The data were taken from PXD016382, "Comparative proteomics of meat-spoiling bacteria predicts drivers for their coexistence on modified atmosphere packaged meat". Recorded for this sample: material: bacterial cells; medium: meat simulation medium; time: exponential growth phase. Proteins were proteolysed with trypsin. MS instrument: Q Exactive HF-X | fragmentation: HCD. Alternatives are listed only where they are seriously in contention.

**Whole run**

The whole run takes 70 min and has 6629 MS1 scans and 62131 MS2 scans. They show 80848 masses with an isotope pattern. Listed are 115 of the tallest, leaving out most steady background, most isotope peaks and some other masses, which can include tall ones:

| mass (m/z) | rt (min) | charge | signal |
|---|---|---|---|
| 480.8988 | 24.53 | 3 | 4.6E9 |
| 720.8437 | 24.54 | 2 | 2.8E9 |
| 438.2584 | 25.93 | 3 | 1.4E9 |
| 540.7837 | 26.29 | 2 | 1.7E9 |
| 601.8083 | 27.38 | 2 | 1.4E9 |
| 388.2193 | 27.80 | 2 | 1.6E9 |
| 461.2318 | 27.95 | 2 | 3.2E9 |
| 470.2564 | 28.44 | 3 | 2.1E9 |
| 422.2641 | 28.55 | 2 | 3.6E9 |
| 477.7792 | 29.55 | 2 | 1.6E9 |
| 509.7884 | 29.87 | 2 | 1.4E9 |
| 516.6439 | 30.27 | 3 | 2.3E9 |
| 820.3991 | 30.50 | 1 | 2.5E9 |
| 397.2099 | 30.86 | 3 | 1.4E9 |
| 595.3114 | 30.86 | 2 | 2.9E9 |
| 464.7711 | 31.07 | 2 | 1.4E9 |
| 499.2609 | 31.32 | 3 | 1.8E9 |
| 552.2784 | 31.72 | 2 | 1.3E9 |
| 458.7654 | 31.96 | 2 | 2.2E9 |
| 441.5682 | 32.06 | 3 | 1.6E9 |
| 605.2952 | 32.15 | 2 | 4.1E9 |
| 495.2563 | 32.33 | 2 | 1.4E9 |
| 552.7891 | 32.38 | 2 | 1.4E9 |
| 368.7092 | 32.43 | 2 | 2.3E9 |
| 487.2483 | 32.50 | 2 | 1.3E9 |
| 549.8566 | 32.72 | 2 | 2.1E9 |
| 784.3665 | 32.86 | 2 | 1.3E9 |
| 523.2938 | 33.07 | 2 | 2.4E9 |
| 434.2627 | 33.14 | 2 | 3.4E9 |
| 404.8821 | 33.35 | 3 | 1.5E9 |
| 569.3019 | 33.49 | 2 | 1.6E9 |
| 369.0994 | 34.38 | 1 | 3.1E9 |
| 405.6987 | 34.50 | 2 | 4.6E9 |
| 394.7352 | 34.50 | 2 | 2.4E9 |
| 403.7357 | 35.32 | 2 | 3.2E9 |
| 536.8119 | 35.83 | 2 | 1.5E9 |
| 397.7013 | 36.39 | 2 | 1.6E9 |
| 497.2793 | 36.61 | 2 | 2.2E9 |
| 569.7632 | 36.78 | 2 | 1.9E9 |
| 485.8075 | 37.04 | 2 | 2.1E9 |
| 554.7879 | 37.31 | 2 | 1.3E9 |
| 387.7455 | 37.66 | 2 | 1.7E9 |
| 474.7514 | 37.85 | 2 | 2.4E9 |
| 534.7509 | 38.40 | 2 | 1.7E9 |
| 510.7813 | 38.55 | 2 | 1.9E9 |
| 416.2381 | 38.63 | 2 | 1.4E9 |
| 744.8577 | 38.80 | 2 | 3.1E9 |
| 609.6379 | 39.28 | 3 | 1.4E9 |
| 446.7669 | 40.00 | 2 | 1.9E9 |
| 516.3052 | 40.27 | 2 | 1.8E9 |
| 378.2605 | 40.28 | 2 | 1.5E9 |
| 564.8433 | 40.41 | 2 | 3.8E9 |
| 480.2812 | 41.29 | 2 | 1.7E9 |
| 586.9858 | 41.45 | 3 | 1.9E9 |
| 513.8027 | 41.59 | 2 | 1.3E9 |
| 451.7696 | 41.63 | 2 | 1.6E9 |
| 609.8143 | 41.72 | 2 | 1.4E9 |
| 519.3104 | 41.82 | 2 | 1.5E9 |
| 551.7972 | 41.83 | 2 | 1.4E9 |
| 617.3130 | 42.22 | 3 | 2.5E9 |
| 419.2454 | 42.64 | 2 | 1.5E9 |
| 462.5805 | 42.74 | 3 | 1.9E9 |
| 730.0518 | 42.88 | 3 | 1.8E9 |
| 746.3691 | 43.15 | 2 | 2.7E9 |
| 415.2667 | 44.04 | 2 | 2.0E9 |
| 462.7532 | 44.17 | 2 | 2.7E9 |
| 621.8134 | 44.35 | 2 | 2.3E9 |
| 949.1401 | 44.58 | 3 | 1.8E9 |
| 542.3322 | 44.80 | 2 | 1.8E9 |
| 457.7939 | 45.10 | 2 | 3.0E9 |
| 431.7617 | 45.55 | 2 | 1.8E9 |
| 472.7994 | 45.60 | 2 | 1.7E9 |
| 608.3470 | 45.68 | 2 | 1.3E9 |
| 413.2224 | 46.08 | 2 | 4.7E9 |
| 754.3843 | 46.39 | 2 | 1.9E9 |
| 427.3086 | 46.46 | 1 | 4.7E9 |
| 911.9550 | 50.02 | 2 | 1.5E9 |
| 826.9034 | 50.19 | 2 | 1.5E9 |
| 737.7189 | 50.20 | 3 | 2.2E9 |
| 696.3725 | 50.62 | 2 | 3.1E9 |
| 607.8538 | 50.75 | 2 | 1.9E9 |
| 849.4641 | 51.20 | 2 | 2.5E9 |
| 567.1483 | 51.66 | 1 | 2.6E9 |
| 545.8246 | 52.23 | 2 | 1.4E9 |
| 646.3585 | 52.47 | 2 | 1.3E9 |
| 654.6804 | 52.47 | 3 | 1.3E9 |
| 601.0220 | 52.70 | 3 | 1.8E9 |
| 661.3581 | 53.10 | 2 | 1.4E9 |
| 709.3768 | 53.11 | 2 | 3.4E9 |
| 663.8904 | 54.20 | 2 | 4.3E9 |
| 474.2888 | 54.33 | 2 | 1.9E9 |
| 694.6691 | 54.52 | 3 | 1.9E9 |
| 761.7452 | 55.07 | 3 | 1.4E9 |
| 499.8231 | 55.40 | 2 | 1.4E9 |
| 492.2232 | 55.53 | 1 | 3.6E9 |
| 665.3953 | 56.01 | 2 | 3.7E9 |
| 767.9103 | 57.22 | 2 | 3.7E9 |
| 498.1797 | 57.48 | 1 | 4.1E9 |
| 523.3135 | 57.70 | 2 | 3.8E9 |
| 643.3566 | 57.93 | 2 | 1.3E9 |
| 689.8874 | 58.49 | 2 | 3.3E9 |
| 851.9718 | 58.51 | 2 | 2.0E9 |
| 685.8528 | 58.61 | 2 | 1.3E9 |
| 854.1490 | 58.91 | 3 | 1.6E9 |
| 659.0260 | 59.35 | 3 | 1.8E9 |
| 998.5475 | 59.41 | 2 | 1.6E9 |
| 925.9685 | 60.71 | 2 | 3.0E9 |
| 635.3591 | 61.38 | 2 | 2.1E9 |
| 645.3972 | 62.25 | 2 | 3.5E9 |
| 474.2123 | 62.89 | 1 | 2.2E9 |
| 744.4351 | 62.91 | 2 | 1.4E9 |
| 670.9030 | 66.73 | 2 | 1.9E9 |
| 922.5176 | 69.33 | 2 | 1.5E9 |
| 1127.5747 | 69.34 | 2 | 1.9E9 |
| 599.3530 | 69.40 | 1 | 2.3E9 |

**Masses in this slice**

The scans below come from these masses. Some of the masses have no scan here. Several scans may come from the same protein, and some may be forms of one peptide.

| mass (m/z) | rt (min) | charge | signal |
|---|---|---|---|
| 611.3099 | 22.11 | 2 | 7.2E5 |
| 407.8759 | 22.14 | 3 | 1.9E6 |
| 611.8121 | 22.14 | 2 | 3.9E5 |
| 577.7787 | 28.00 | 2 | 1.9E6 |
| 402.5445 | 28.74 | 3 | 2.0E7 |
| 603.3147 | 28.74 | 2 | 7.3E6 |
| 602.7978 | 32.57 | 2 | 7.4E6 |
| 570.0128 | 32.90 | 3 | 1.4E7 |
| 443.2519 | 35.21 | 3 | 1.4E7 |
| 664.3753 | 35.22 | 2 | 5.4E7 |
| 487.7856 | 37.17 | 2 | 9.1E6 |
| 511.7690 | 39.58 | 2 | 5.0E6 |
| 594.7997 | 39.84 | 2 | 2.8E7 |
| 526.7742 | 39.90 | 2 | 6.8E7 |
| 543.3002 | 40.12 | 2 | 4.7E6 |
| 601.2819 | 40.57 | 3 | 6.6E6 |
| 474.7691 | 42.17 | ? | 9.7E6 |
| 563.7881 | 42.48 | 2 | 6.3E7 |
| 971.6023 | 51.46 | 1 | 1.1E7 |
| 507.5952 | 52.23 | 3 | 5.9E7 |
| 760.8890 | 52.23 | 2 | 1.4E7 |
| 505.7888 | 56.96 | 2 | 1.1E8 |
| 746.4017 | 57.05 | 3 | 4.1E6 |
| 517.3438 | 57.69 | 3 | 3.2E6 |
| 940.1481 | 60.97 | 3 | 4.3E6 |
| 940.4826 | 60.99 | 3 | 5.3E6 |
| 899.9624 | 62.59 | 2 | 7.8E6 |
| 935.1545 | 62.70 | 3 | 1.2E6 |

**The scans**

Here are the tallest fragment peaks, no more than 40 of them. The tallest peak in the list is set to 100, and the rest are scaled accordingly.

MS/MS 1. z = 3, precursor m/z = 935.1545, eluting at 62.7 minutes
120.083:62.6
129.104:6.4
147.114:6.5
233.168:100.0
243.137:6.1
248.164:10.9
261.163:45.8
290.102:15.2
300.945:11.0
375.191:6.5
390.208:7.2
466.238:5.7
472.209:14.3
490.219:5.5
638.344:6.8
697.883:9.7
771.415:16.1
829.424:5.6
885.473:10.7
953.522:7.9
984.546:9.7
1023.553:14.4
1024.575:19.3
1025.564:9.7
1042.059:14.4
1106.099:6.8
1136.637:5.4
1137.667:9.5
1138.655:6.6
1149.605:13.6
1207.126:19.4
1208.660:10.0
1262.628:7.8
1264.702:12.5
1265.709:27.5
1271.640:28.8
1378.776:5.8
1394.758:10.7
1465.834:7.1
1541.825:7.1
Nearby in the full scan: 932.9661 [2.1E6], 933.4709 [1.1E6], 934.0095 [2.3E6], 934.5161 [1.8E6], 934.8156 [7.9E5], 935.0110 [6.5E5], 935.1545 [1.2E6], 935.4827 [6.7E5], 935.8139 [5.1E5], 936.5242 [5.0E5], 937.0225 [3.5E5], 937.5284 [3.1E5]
Peptide call: FLQ(deam)DSQDVVLDFPFKDGVLTASMTK at M+1 (prob. 70%); FLQDSQDVVLDFPFKDGVLTASMTK at M+2 (prob. 20%)
The 1 Da shift has two readings: isotope or deamidation.
Source protein: Type III restriction-modification system methylation subunit (mod, A0A1Z5AXG4)
Annotation, taking the likeliest candidate: 120.083 imm(F), 129.104 y1-H2O, 147.114 y1, 233.168 a2, 243.137 int LQ(deam), 248.164 y2, 261.163 b2, 390.208 b3, 466.238 y4, 697.883 y13^2, 771.415 y14^2, 885.473 y16^2, 984.546 y18^2, 1042.059 y19^2, 1106.099 y20^2, 1149.605 y21^2, 1207.126 y22^2, 1262.628 y23-H2O^2, 1271.640 y23^2, 1394.758 y13, 1541.825 y14

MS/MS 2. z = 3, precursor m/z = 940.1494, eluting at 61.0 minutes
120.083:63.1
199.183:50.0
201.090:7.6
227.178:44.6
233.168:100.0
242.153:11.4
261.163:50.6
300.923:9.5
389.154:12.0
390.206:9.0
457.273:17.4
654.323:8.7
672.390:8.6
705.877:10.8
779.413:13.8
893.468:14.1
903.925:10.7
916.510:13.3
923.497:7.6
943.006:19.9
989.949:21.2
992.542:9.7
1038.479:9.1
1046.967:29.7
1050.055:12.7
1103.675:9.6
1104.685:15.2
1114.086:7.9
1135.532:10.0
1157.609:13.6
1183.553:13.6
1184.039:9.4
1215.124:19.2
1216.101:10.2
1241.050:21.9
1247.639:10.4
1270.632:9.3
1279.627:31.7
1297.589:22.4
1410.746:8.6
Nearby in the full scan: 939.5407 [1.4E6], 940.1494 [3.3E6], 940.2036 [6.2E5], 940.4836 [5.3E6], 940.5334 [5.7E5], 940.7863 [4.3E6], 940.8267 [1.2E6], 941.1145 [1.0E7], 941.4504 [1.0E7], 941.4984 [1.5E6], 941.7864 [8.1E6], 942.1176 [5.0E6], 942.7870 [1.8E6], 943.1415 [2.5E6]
Peptide call: FLQ(deam)DSQDVVLDFPFKDGVLTASM(ox)TK (prob. 80%); FLQDSQDVVLDFPFKDGVLTASM(ox)TK at M+1 (prob. 10%)
The 1 Da shift has two readings: isotope or deamidation.
Source protein: Type III restriction-modification system methylation subunit (mod, A0A1Z5AXG4)
Annotation, taking the likeliest candidate: 120.083 imm(F), 233.168 a2, 261.163 b2, 390.206 b3, 654.323 y6, 705.877 y13^2, 779.413 y14^2, 893.468 y16^2, 923.497 y9, 943.006 y17^2, 992.542 y18^2, 1050.055 y19^2, 1114.086 y20^2, 1157.609 y21^2, 1215.124 y22^2, 1247.639 y23-CH4SO^2, 1270.632 y23-H2O^2, 1279.627 y23^2, 1410.746 y13

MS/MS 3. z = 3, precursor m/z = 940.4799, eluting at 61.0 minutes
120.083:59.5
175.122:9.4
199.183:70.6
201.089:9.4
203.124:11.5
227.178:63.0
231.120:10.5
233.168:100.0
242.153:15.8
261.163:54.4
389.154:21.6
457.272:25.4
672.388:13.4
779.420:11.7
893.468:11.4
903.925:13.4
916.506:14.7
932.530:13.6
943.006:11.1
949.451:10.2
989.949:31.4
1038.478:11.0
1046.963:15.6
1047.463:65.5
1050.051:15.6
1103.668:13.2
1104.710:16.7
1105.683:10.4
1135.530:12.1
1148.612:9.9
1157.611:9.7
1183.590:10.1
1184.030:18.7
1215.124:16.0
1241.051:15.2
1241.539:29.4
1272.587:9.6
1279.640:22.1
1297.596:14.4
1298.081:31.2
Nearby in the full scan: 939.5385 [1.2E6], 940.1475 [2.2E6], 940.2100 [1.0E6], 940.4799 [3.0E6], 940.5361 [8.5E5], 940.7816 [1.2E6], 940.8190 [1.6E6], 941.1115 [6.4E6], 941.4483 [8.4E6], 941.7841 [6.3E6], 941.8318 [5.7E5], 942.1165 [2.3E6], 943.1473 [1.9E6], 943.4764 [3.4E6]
Peptide call: FLQ(deam)DSQDVVLDFPFKDGVLTASM(ox)TK at M+1 (prob. 20%); FLQDSQ(deam)DVVLDFPFKDGVLTASM(ox)TK at M+1 (prob. 15%)
Source protein: Type III restriction-modification system methylation subunit (mod, A0A1Z5AXG4), if the peptide is right
Annotation, taking the likeliest candidate: 120.083 imm(F), 233.168 a2, 261.163 b2, 779.420 y14^2, 893.468 y16^2, 943.006 y17^2, 1050.051 y19^2, 1148.612 y11-H2O, 1157.611 y21^2, 1215.124 y22^2, 1279.640 y23^2

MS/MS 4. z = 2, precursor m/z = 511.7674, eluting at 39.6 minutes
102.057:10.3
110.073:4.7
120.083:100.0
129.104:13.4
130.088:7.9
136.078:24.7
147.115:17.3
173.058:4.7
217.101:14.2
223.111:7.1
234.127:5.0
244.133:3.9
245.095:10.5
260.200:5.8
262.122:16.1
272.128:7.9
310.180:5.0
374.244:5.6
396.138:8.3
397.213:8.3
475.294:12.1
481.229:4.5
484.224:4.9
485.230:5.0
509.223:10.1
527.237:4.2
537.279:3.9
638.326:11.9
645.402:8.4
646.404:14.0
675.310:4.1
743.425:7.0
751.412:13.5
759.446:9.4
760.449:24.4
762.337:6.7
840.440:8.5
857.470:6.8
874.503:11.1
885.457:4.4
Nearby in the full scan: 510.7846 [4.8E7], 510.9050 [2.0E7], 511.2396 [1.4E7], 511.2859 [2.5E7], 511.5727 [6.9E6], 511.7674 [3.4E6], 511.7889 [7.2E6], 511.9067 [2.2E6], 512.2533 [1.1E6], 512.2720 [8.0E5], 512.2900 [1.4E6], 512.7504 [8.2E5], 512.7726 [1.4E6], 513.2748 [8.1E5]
Peptide call: DGVLTASMTK (prob. 90%)
Source protein: Type III restriction-modification system methylation subunit (mod, A0A1Z5AXG4)
Annotation: 129.104 y1-H2O, 130.088 y1-NH3, 147.115 y1, 173.058 b2, 244.133 a3, 272.128 b3, 537.279 y5, 638.326 y6, 751.412 y7
Probable co-eluting peptide: EM(ox)HLLESYDSYK/3 at m/z 510.90, with 310.180 y2, 397.213 y3, 527.237 b4, 675.310 y5, 762.337 y6

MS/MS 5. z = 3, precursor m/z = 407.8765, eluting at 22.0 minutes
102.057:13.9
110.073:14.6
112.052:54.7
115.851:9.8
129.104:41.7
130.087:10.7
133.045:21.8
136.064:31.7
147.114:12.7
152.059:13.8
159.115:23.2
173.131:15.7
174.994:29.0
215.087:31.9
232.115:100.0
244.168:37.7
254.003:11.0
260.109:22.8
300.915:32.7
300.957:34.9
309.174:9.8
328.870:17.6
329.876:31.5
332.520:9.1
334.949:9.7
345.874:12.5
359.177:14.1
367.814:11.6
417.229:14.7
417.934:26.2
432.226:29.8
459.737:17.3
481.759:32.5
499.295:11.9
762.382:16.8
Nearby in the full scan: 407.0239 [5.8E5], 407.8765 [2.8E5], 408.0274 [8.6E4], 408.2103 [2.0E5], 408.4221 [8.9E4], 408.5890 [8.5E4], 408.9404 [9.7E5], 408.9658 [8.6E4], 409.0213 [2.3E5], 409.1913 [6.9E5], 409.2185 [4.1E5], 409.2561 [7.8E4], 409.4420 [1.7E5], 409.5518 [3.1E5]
Peptide call: C(cam)VVTNEM(ox)KPK (prob. 99%)
Source protein: YlxR family protein (RAK27_05620, A0AAW9JRI5)
Annotation: 102.057 imm(E), 129.104 y1-H2O, 130.087 y1-NH3, 133.045 a1, 147.114 y1, 232.115 a2, 244.168 y2, 260.109 b2, 359.177 b3, 432.226 y7^2, 481.759 y8^2, 762.382 y6

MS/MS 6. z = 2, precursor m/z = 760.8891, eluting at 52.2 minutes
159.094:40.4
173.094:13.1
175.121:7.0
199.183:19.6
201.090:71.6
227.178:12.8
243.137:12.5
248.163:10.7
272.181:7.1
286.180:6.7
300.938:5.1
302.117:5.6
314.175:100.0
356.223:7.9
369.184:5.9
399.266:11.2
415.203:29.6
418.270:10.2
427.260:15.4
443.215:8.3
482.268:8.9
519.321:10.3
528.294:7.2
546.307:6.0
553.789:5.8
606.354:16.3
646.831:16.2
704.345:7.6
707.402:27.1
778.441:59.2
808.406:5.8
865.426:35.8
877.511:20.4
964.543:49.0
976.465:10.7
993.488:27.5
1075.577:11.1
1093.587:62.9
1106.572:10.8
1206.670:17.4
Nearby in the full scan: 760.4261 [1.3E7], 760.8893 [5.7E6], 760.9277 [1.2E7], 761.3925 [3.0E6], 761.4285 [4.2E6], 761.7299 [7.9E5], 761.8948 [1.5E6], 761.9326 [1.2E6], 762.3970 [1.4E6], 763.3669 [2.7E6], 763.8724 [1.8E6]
Peptide call: IDWLQGFDENKR (prob. 99%)
Source protein: Type III restriction-modification system methylation subunit (mod, A0A1Z5AXG4)
Annotation: 159.094 imm(W), 175.121 y1, 415.203 b3, 528.294 y4-H2O, 546.307 y4, 553.789 y9^2, 646.831 y10^2, 704.345 y11^2, 808.406 y6, 865.426 y7, 976.465 y8-NH3, 993.488 y8, 1106.572 y9
Probable co-eluting peptide: AELIESVATSTGLTK/2 at m/z 760.42, with 201.090 b2, 248.163 y2, 314.175 b3, 418.270 y4, 427.260 b4, 519.321 y5, 606.354 y6, 707.402 y7, 778.441 y8, 877.511 y9, 964.543 y10, 1093.587 y11, 1206.670 y12

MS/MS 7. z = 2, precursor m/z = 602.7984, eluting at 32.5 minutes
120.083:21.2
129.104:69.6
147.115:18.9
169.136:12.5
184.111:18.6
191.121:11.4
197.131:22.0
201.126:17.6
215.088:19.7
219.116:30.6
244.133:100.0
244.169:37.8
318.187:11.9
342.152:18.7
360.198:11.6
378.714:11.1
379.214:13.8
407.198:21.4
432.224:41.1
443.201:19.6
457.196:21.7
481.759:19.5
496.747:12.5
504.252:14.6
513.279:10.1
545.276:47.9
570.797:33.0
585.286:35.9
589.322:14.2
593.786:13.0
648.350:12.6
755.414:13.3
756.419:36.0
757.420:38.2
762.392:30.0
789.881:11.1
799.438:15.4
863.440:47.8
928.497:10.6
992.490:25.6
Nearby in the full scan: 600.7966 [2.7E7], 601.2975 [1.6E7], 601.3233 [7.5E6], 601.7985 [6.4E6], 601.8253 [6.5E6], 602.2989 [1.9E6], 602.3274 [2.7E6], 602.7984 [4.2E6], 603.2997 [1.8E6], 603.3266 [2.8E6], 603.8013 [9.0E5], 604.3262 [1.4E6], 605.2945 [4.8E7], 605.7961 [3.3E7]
Against scan 5, the neutral mass is about 17.03 Da lighter. The peaks in common include scan 5's y1, y2, y6, y7^2 and y8^2. Shifted by that mass: that scan's b3 to 342.152.
Peptide call: C(pyrocam)VVTNEM(ox)KPK (prob. 75%)
Source protein: YlxR family protein (RAK27_05620, A0AAW9JRI5), if the peptide is right
Annotation: 129.104 y1-H2O, 147.115 y1, 215.088 a2, 244.169 y2, 342.152 b3, 432.224 y7^2, 443.201 b4, 481.759 y8^2, 570.797 p-CH4SO^2, 593.786 p-H2O^2, 648.350 y5, 762.392 y6, 799.438 y7-CH4SO, 863.440 y7

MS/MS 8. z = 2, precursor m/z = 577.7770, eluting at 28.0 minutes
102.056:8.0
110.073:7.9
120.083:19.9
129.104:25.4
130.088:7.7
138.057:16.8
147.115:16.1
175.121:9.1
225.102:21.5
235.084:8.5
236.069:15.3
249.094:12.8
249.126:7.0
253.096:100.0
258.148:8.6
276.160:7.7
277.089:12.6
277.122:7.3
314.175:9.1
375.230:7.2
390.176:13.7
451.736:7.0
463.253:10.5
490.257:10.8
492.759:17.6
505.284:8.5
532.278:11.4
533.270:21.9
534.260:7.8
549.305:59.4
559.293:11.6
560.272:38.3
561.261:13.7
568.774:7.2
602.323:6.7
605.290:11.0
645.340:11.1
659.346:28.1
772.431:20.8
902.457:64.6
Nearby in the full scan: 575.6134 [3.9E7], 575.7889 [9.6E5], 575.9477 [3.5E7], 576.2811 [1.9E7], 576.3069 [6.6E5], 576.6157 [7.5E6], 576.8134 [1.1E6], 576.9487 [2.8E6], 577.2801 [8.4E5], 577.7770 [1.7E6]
Peptide call: unassigned

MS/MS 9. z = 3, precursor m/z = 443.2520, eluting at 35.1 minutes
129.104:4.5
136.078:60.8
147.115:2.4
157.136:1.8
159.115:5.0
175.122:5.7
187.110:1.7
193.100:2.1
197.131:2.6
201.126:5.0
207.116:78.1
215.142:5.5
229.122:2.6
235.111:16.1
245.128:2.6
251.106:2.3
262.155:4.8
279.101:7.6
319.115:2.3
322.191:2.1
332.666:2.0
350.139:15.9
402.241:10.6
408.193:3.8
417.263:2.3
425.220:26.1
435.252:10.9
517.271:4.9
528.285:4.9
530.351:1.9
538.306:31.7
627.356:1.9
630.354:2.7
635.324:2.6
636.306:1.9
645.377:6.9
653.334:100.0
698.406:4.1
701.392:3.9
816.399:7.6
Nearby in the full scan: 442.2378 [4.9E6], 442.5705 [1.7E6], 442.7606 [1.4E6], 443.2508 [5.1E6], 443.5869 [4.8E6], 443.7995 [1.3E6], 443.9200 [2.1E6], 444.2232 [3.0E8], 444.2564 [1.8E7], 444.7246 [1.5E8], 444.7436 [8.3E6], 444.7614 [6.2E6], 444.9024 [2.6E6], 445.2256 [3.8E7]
Peptide call: NKEGVVAIDPTGK (prob. 90%)
Source protein: YlxR family protein (RAK27_05620, A0AAW9JRI5)
Annotation: 129.104 y1-H2O, 147.115 y1, 187.110 y2-NH3, 402.241 y4, 517.271 y5, 528.285 b5, 627.356 b6, 630.354 y6, 701.392 y7

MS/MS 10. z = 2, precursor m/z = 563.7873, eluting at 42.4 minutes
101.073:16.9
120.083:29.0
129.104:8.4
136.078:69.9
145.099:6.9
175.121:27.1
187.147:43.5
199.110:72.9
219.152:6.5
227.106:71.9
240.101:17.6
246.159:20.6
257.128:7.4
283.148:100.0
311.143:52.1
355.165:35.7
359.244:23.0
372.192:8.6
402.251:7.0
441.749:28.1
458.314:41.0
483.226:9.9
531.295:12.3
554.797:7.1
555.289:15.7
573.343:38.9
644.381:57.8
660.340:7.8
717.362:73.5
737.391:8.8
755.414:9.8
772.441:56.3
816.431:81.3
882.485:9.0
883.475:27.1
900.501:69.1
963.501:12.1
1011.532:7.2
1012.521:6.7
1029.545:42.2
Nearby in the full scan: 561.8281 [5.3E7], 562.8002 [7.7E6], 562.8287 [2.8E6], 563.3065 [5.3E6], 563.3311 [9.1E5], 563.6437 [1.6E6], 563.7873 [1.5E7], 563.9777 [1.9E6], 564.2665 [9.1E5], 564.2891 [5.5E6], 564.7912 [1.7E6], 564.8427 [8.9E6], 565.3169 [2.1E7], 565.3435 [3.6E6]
Peptide call: YFVGEELNR (prob. 99%)
Source protein: Type III restriction-modification system methylation subunit (mod, A0A1Z5AXG4)
Annotation: 120.083 imm(F), 136.078 imm(Y), 175.121 y1, 283.148 a2, 311.143 b2, 402.251 y3, 531.295 y4, 660.340 y5, 717.362 y6, 816.431 y7, 963.501 y8

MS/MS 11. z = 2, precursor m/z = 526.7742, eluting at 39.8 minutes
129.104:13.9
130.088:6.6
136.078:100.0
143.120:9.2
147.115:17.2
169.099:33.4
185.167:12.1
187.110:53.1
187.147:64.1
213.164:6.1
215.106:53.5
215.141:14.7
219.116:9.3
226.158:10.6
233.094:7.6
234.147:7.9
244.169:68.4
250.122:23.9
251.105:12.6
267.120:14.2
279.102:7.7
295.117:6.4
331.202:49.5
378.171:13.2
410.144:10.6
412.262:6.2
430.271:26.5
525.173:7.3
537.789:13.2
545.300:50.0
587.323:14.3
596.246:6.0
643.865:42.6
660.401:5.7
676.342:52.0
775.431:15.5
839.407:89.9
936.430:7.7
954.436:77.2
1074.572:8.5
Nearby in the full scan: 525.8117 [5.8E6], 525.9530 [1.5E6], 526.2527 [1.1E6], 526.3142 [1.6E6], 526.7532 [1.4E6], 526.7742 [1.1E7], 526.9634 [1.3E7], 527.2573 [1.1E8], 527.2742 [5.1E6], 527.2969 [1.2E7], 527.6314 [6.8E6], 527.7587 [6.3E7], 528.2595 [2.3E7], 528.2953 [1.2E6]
Peptide call: NYDEALLSK (prob. 98%)
Source protein: Type III restriction-modification system methylation subunit (mod, A0A1Z5AXG4)
Annotation: 130.088 y1-NH3, 136.078 imm(Y), 147.115 y1, 234.147 y2, 250.122 a2, 660.401 y6, 775.431 y7

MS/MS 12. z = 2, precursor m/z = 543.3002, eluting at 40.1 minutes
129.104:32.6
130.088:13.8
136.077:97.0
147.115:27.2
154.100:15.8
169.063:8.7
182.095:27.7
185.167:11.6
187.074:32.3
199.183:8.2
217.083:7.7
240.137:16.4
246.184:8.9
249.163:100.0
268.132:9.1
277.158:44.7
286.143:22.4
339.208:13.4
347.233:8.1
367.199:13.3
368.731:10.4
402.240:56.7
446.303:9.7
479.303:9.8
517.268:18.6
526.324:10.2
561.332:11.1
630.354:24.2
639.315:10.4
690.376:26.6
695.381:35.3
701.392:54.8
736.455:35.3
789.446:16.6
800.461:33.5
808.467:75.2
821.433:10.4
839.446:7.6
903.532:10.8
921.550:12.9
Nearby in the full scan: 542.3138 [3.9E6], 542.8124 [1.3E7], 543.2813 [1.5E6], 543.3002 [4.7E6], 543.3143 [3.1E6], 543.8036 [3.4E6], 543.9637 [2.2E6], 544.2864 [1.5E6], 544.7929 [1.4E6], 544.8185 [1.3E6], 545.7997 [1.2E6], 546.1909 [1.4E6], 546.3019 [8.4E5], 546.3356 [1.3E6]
Against scan 9, the neutral mass is about 242.15 Da lighter. The peaks in common include scan 9's y1, y4, y5, y6 and y7. Shifted by that mass: that scan's b5 to 286.143 (b3 here).
Peptide call: EGVVAIDPTGK (prob. 90%)
Source protein: YlxR family protein (RAK27_05620, A0AAW9JRI5)
Annotation: 129.104 y1-H2O, 130.088 y1-NH3, 147.115 y1, 169.063 b2-H2O, 187.074 b2, 268.132 b3-H2O, 286.143 b3, 367.199 b4-H2O, 402.240 y4, 517.268 y5, 630.354 y6, 701.392 y7, 800.461 y8
Probable co-eluting peptide: YLLSEGFKK/2 at m/z 542.81, with 277.158 b2, 479.303 y4, 695.381 y6, 808.467 y7, 921.550 y8

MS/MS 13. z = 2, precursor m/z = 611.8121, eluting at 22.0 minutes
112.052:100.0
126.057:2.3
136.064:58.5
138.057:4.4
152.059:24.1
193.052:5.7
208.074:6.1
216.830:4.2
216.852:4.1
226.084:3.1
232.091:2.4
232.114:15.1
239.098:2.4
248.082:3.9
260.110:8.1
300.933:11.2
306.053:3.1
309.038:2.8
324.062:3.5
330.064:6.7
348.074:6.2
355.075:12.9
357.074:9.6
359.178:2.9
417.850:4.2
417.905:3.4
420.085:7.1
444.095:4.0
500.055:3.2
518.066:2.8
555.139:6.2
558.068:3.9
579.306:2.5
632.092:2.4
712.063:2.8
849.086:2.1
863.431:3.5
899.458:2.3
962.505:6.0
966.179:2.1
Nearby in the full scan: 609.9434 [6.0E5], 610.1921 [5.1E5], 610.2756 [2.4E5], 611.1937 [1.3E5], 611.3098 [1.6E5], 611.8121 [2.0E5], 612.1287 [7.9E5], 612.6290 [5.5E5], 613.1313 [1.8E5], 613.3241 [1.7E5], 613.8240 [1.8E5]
Peptide call: no confident match

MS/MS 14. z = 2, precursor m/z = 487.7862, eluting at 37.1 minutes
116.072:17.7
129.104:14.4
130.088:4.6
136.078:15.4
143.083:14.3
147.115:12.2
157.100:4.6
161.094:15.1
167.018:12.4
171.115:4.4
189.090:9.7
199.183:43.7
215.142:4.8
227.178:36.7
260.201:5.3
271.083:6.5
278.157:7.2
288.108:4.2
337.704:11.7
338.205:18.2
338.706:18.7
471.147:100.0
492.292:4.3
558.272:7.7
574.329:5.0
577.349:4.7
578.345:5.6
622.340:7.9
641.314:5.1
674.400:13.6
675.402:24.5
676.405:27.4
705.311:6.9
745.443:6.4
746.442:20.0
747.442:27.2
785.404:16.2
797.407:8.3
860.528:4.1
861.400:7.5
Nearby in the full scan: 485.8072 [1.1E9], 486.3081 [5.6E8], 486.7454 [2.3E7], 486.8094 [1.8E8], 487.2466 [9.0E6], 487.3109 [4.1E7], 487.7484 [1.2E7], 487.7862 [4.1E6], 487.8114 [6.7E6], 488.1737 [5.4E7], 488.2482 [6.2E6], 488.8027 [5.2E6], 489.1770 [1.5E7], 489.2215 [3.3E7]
Peptide call: VSTLGQELK (prob. 60%)
Source protein: Resolvase protein (BN424_pa0056, A0A1Z5AXC2), if the peptide is right
Annotation: 130.088 y1-NH3, 147.115 y1, 260.201 y2, 574.329 y5

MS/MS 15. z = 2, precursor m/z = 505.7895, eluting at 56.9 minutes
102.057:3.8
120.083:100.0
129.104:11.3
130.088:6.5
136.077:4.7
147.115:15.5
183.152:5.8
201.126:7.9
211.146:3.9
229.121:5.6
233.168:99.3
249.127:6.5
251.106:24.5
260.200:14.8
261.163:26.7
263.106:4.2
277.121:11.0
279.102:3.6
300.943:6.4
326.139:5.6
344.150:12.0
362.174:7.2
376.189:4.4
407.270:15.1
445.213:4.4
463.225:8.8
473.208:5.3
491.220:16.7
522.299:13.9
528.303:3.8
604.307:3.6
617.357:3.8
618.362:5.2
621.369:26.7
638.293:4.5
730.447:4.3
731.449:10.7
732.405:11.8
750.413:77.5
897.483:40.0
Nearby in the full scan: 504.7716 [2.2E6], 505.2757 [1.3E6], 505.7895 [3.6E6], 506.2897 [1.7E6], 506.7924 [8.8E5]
Peptide call: LFEVDFIK (prob. 99%)
Source protein: Type III restriction-modification system methylation subunit (mod, A0A1Z5AXG4)
Annotation: 102.057 imm(E), 120.083 imm(F), 129.104 y1-H2O, 130.088 y1-NH3, 147.115 y1, 201.126 int EV-CO, 229.121 int EV, 233.168 a2, 249.127 int FE-CO, 260.200 y2, 261.163 b2, 263.106 int DF, 277.121 int FE, 326.139 int EVD-H2O, 344.150 int EVD, 362.174 int VDF, 376.189 int FEV, 407.270 y3, 491.220 int FEVD, 522.299 y4, 604.307 b5, 621.369 y5, 732.405 y6-H2O, 750.413 y6, 897.483 y7

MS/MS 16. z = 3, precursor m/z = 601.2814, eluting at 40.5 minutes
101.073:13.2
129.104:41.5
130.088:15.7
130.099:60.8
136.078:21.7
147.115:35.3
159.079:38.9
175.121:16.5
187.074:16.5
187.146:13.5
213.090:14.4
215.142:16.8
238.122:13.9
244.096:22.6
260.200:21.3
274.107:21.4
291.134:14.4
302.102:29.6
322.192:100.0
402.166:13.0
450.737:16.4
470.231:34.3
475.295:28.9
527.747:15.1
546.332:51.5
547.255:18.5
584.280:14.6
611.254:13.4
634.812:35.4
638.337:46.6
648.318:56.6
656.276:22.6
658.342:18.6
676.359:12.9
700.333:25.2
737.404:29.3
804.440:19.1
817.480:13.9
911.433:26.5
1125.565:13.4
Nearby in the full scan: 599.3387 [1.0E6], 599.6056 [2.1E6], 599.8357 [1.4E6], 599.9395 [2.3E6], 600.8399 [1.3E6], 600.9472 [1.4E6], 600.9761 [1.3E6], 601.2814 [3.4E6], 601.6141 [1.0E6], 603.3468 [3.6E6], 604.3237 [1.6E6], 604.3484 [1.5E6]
Peptide call: no confident match

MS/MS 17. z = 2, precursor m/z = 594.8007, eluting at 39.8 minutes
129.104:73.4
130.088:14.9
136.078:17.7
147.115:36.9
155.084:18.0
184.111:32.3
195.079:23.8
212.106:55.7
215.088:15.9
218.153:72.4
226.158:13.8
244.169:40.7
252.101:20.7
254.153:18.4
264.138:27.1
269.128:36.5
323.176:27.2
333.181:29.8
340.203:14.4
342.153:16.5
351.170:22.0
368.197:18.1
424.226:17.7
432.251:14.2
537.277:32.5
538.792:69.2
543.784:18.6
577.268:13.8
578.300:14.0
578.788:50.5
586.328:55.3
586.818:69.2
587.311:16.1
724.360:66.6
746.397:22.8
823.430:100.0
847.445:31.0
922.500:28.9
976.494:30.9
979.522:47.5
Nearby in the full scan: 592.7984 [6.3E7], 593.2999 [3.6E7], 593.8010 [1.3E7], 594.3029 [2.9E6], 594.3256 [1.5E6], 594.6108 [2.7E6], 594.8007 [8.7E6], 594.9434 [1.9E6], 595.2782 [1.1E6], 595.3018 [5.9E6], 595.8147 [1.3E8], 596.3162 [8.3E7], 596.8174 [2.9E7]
Peptide call: C(pyrocam)VVTNEMKPK (prob. 40%)
Source protein: YlxR family protein (RAK27_05620, A0AAW9JRI5), if the peptide is right
Annotation: 129.104 y1-H2O, 130.088 y1-NH3, 147.115 y1, 215.088 a2, 226.158 y2-H2O, 244.169 y2, 342.153 b3, 424.226 y7^2, 746.397 y6, 847.445 y7

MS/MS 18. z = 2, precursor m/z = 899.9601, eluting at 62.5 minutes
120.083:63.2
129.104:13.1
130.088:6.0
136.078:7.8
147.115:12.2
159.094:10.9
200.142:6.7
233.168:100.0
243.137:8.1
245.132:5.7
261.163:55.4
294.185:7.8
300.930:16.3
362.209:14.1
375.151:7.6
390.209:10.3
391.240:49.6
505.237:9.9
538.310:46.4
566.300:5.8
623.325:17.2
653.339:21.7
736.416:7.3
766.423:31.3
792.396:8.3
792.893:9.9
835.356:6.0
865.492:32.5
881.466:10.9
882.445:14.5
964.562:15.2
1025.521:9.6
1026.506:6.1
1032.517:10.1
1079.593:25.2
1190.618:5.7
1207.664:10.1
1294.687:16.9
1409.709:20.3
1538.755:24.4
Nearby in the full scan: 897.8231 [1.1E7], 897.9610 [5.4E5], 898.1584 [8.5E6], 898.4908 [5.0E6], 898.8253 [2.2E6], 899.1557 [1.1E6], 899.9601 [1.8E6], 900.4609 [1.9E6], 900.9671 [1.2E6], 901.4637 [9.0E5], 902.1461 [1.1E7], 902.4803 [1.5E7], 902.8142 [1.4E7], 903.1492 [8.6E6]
Peptide call: FLQ(deam)DSQDVVLDFPFK (prob. 99%)
Source protein: Type III restriction-modification system methylation subunit (mod, A0A1Z5AXG4)
Annotation: 120.083 imm(F), 129.104 y1-H2O, 130.088 y1-NH3, 147.115 y1, 233.168 a2, 243.137 int LQ(deam), 245.132 int FP, 261.163 b2, 294.185 y2, 362.209 a3, 390.209 b3, 391.240 y3, 505.237 b4, 538.310 y4, 653.339 y5, 766.423 y6, 835.356 b7, 865.492 y7, 964.562 y8, 1079.593 y9, 1190.618 y10-NH3, 1294.687 y11, 1409.709 y12, 1538.755 y13

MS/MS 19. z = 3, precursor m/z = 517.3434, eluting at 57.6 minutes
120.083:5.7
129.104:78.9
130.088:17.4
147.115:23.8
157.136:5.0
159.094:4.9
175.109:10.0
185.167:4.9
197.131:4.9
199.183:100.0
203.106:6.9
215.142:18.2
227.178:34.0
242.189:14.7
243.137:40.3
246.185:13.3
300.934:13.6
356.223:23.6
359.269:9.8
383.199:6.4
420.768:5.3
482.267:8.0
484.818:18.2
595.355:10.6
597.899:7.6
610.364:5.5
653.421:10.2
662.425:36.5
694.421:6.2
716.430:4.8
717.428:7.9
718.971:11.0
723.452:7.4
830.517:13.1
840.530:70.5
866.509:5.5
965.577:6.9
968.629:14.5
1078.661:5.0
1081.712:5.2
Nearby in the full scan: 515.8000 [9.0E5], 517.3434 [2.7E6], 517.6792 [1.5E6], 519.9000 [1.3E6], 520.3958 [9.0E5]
Peptide call: LLELIKPGDIVLVK (prob. 99%)
Source protein: a variant or close relative of Resolvase protein (BN424_pa0056, A0A1Z5AXC2)
Annotation: 129.104 y1-H2O, 130.088 y1-NH3, 147.115 y1, 199.183 a2, 215.142 int LE-CO, 227.178 b2, 242.189 int IK, 243.137 int LE, 246.185 y2, 356.223 b3, 359.269 y3, 383.199 int PGDI, 420.768 y8^2, 482.267 int PGDIV, 484.818 y9^2, 595.355 int PGDIVL, 597.899 y11^2, 653.421 y12-H2O^2, 662.425 y12^2, 718.971 y13^2, 840.530 y8, 968.629 y9, 1081.712 y10

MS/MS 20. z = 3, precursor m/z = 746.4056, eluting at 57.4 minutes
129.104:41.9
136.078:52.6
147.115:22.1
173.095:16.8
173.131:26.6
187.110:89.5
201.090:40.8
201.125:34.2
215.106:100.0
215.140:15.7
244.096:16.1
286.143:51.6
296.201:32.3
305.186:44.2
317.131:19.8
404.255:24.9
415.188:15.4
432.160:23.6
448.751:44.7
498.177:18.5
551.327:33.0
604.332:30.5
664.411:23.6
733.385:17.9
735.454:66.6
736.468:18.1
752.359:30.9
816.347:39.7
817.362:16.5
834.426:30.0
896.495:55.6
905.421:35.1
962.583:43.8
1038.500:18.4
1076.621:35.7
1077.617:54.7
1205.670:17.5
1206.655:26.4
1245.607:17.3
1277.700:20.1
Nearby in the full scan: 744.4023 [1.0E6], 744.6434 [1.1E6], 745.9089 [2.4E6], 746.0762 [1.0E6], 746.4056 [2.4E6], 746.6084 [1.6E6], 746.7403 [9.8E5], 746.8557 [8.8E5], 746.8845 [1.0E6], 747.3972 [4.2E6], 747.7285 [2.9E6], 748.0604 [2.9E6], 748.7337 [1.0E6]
Peptide call: LKGYEAVTIQDIATEAMINR at M+1 (prob. 50%); KPHAC(cam)GTNAWRVTRVGADIK (prob. 15%)
More than one sequence is compatible with the scan.
Source protein: TetR/AcrR family transcriptional regulator (RAK27_08980, A0AAW9JU46), if the peptide is right
Annotation, taking the likeliest candidate: 136.078 imm(Y), 604.332 y5, 834.426 y7

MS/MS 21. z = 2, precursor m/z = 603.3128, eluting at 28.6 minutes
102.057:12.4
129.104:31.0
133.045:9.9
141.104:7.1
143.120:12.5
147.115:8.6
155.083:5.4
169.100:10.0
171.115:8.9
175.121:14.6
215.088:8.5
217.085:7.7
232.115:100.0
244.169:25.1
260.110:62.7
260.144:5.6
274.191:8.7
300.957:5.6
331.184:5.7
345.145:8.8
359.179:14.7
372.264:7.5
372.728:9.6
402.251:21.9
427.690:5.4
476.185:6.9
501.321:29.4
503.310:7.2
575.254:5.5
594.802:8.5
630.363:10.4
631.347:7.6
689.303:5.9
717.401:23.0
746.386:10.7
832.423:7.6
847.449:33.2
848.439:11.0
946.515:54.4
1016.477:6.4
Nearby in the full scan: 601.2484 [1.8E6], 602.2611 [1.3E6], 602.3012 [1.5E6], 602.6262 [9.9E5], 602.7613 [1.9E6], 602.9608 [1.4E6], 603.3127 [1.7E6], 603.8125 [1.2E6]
Against scan 5, this peptide measures about 16.00 Da lighter. Shared peaks include scan 5's b2, b3, y1 and y2.
Peptide call: C(cam)VVTNEMKPK (prob. 99%)
Source protein: YlxR family protein (RAK27_05620, A0AAW9JRI5)
Annotation: 102.057 imm(E), 129.104 y1-H2O, 133.045 a1, 147.115 y1, 232.115 a2, 244.169 y2, 260.110 b2, 260.144 int MK, 331.184 a3, 345.145 int TNE, 359.179 b3, 372.264 y3, 476.185 int TNEM, 503.310 y4, 594.802 p-NH3^2, 847.449 y7, 946.515 y8

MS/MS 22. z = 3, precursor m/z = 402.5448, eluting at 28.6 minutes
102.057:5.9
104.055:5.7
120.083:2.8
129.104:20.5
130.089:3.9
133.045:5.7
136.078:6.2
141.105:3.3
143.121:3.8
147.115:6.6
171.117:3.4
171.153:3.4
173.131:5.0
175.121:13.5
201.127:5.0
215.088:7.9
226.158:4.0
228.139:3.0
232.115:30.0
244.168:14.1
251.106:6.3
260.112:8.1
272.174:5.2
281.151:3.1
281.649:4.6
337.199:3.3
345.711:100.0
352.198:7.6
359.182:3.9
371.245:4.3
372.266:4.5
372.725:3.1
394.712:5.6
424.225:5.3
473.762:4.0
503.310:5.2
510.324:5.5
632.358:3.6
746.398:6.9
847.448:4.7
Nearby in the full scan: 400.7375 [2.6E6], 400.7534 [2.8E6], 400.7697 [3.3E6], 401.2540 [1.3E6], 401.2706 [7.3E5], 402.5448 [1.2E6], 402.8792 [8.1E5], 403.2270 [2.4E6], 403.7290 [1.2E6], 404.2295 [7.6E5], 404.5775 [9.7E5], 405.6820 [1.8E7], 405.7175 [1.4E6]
Same neutral mass as scan 21, in a different charge state and at about the same time. Recurring here: scan 21's b2, b3, y1, y2, y3, y4 and y7.
Peptide call: C(cam)VVTNEMKPK (prob. 99%)
Source protein: YlxR family protein (RAK27_05620, A0AAW9JRI5)
Annotation: 102.057 imm(E), 104.055 imm(M), 129.104 y1-H2O, 130.089 y1-NH3, 133.045 a1, 147.115 y1, 226.158 y2-H2O, 232.115 a2, 244.168 y2, 260.112 b2, 359.182 b3, 372.266 y3, 424.225 y7^2, 473.762 y8^2, 503.310 y4, 632.358 y5, 746.398 y6, 847.448 y7

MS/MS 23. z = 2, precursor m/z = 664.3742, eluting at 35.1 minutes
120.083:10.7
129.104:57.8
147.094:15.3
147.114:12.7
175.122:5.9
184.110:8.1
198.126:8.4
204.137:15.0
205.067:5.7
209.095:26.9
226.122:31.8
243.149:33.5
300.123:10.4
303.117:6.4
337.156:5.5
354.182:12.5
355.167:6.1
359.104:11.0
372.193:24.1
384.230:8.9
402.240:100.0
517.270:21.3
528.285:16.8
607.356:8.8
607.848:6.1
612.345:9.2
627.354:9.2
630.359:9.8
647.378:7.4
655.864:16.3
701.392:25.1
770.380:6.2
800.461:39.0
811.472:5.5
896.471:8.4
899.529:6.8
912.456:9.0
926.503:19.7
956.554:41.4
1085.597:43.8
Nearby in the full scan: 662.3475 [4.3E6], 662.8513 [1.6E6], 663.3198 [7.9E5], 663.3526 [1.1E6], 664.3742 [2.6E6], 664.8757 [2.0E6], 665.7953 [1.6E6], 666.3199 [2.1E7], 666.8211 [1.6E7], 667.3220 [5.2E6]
Same neutral mass as scan 9, in a different charge state and at about the same time. The peaks in common include scan 9's b5, b6, y1, y4, y5, y6 and y7.
Peptide call: NKEGVVAIDPTGK (prob. 99%)
Source protein: YlxR family protein (RAK27_05620, A0AAW9JRI5)
Annotation: 129.104 y1-H2O, 147.114 y1, 204.137 y2, 226.122 b2-NH3, 243.149 b2, 354.182 b3-H2O, 355.167 b3-NH3, 372.193 b3, 384.230 y4-H2O, 402.240 y4, 517.270 y5, 528.285 b5, 607.356 y12^2, 612.345 y6-H2O, 627.354 b6, 630.359 y6, 655.864 p-NH3^2, 701.392 y7, 800.461 y8, 811.472 b8, 899.529 y9, 926.503 b9, 956.554 y10, 1085.597 y11

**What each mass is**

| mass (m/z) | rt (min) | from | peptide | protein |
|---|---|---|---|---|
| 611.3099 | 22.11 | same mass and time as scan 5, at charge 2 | C(cam)VVTNEM(ox)KPK | YlxR family protein (A0AAW9JRI5) |
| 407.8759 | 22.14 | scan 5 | C(cam)VVTNEM(ox)KPK | YlxR family protein (A0AAW9JRI5) |
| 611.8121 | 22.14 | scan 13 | unassigned | - |
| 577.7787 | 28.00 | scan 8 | unassigned | - |
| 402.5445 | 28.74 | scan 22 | C(cam)VVTNEMKPK | YlxR family protein (A0AAW9JRI5) |
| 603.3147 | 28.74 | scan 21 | C(cam)VVTNEMKPK | YlxR family protein (A0AAW9JRI5) |
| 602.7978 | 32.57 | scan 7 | C(pyrocam)VVTNEM(ox)KPK (uncertain) | YlxR family protein (A0AAW9JRI5), if the peptide is right |
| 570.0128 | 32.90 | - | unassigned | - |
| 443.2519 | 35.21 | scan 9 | NKEGVVAIDPTGK | YlxR family protein (A0AAW9JRI5) |
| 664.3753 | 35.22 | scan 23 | NKEGVVAIDPTGK | YlxR family protein (A0AAW9JRI5) |
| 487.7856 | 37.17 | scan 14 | VSTLGQELK (uncertain) | Resolvase protein (A0A1Z5AXC2), if the peptide is right |
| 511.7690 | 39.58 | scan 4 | DGVLTASMTK | mod |
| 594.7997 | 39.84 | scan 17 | C(pyrocam)VVTNEMKPK (only a guess) | YlxR family protein (A0AAW9JRI5), if the peptide is right |
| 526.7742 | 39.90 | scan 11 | NYDEALLSK | mod |
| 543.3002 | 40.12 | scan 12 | EGVVAIDPTGK | YlxR family protein (A0AAW9JRI5) |
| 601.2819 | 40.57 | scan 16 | unassigned | - |
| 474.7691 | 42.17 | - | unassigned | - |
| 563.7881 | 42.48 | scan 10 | YFVGEELNR | mod |
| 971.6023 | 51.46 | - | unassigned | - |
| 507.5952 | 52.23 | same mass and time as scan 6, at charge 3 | IDWLQGFDENKR | mod |
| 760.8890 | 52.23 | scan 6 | IDWLQGFDENKR | mod |
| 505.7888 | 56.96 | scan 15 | LFEVDFIK | mod |
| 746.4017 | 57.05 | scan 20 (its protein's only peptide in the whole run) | LKGYEAVTIQDIATEAMINR at M+1 (uncertain) | TetR/AcrR family transcriptional regulator (A0AAW9JU46), if the peptide is right (rests on one peptide) |
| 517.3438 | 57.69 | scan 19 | LLELIKPGDIVLVK | a variant or close relative of Resolvase protein (A0A1Z5AXC2) |
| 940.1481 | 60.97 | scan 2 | FLQ(deam)DSQDVVLDFPFKDGVLTASM(ox)TK (uncertain) | mod |
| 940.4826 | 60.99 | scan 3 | FLQ(deam)DSQDVVLDFPFKDGVLTASM(ox)TK at M+1 (only a guess) | mod, if the peptide is right |
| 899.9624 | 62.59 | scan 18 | FLQ(deam)DSQDVVLDFPFK | mod |
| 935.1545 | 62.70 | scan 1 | FLQ(deam)DSQDVVLDFPFKDGVLTASMTK at M+1 (uncertain) | mod |

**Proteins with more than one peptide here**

- Scans 1, 2, 4, 6, 10, 11, 15 and 18: 7 peptides of Type III restriction-modification system methylation subunit (mod, A0A1Z5AXG4). These scans cover residues 8-16, 25-41, 88-112 and 581-592 of its 635 residues. Scan 3 may belong here too.
- Scans 5, 9, 12, 21, 22 and 23: 3 peptides of YlxR family protein (RAK27_05620, A0AAW9JRI5). These scans cover residues 11-20 and 29-41 of its 94 residues. Scans 7 and 17 may belong here too.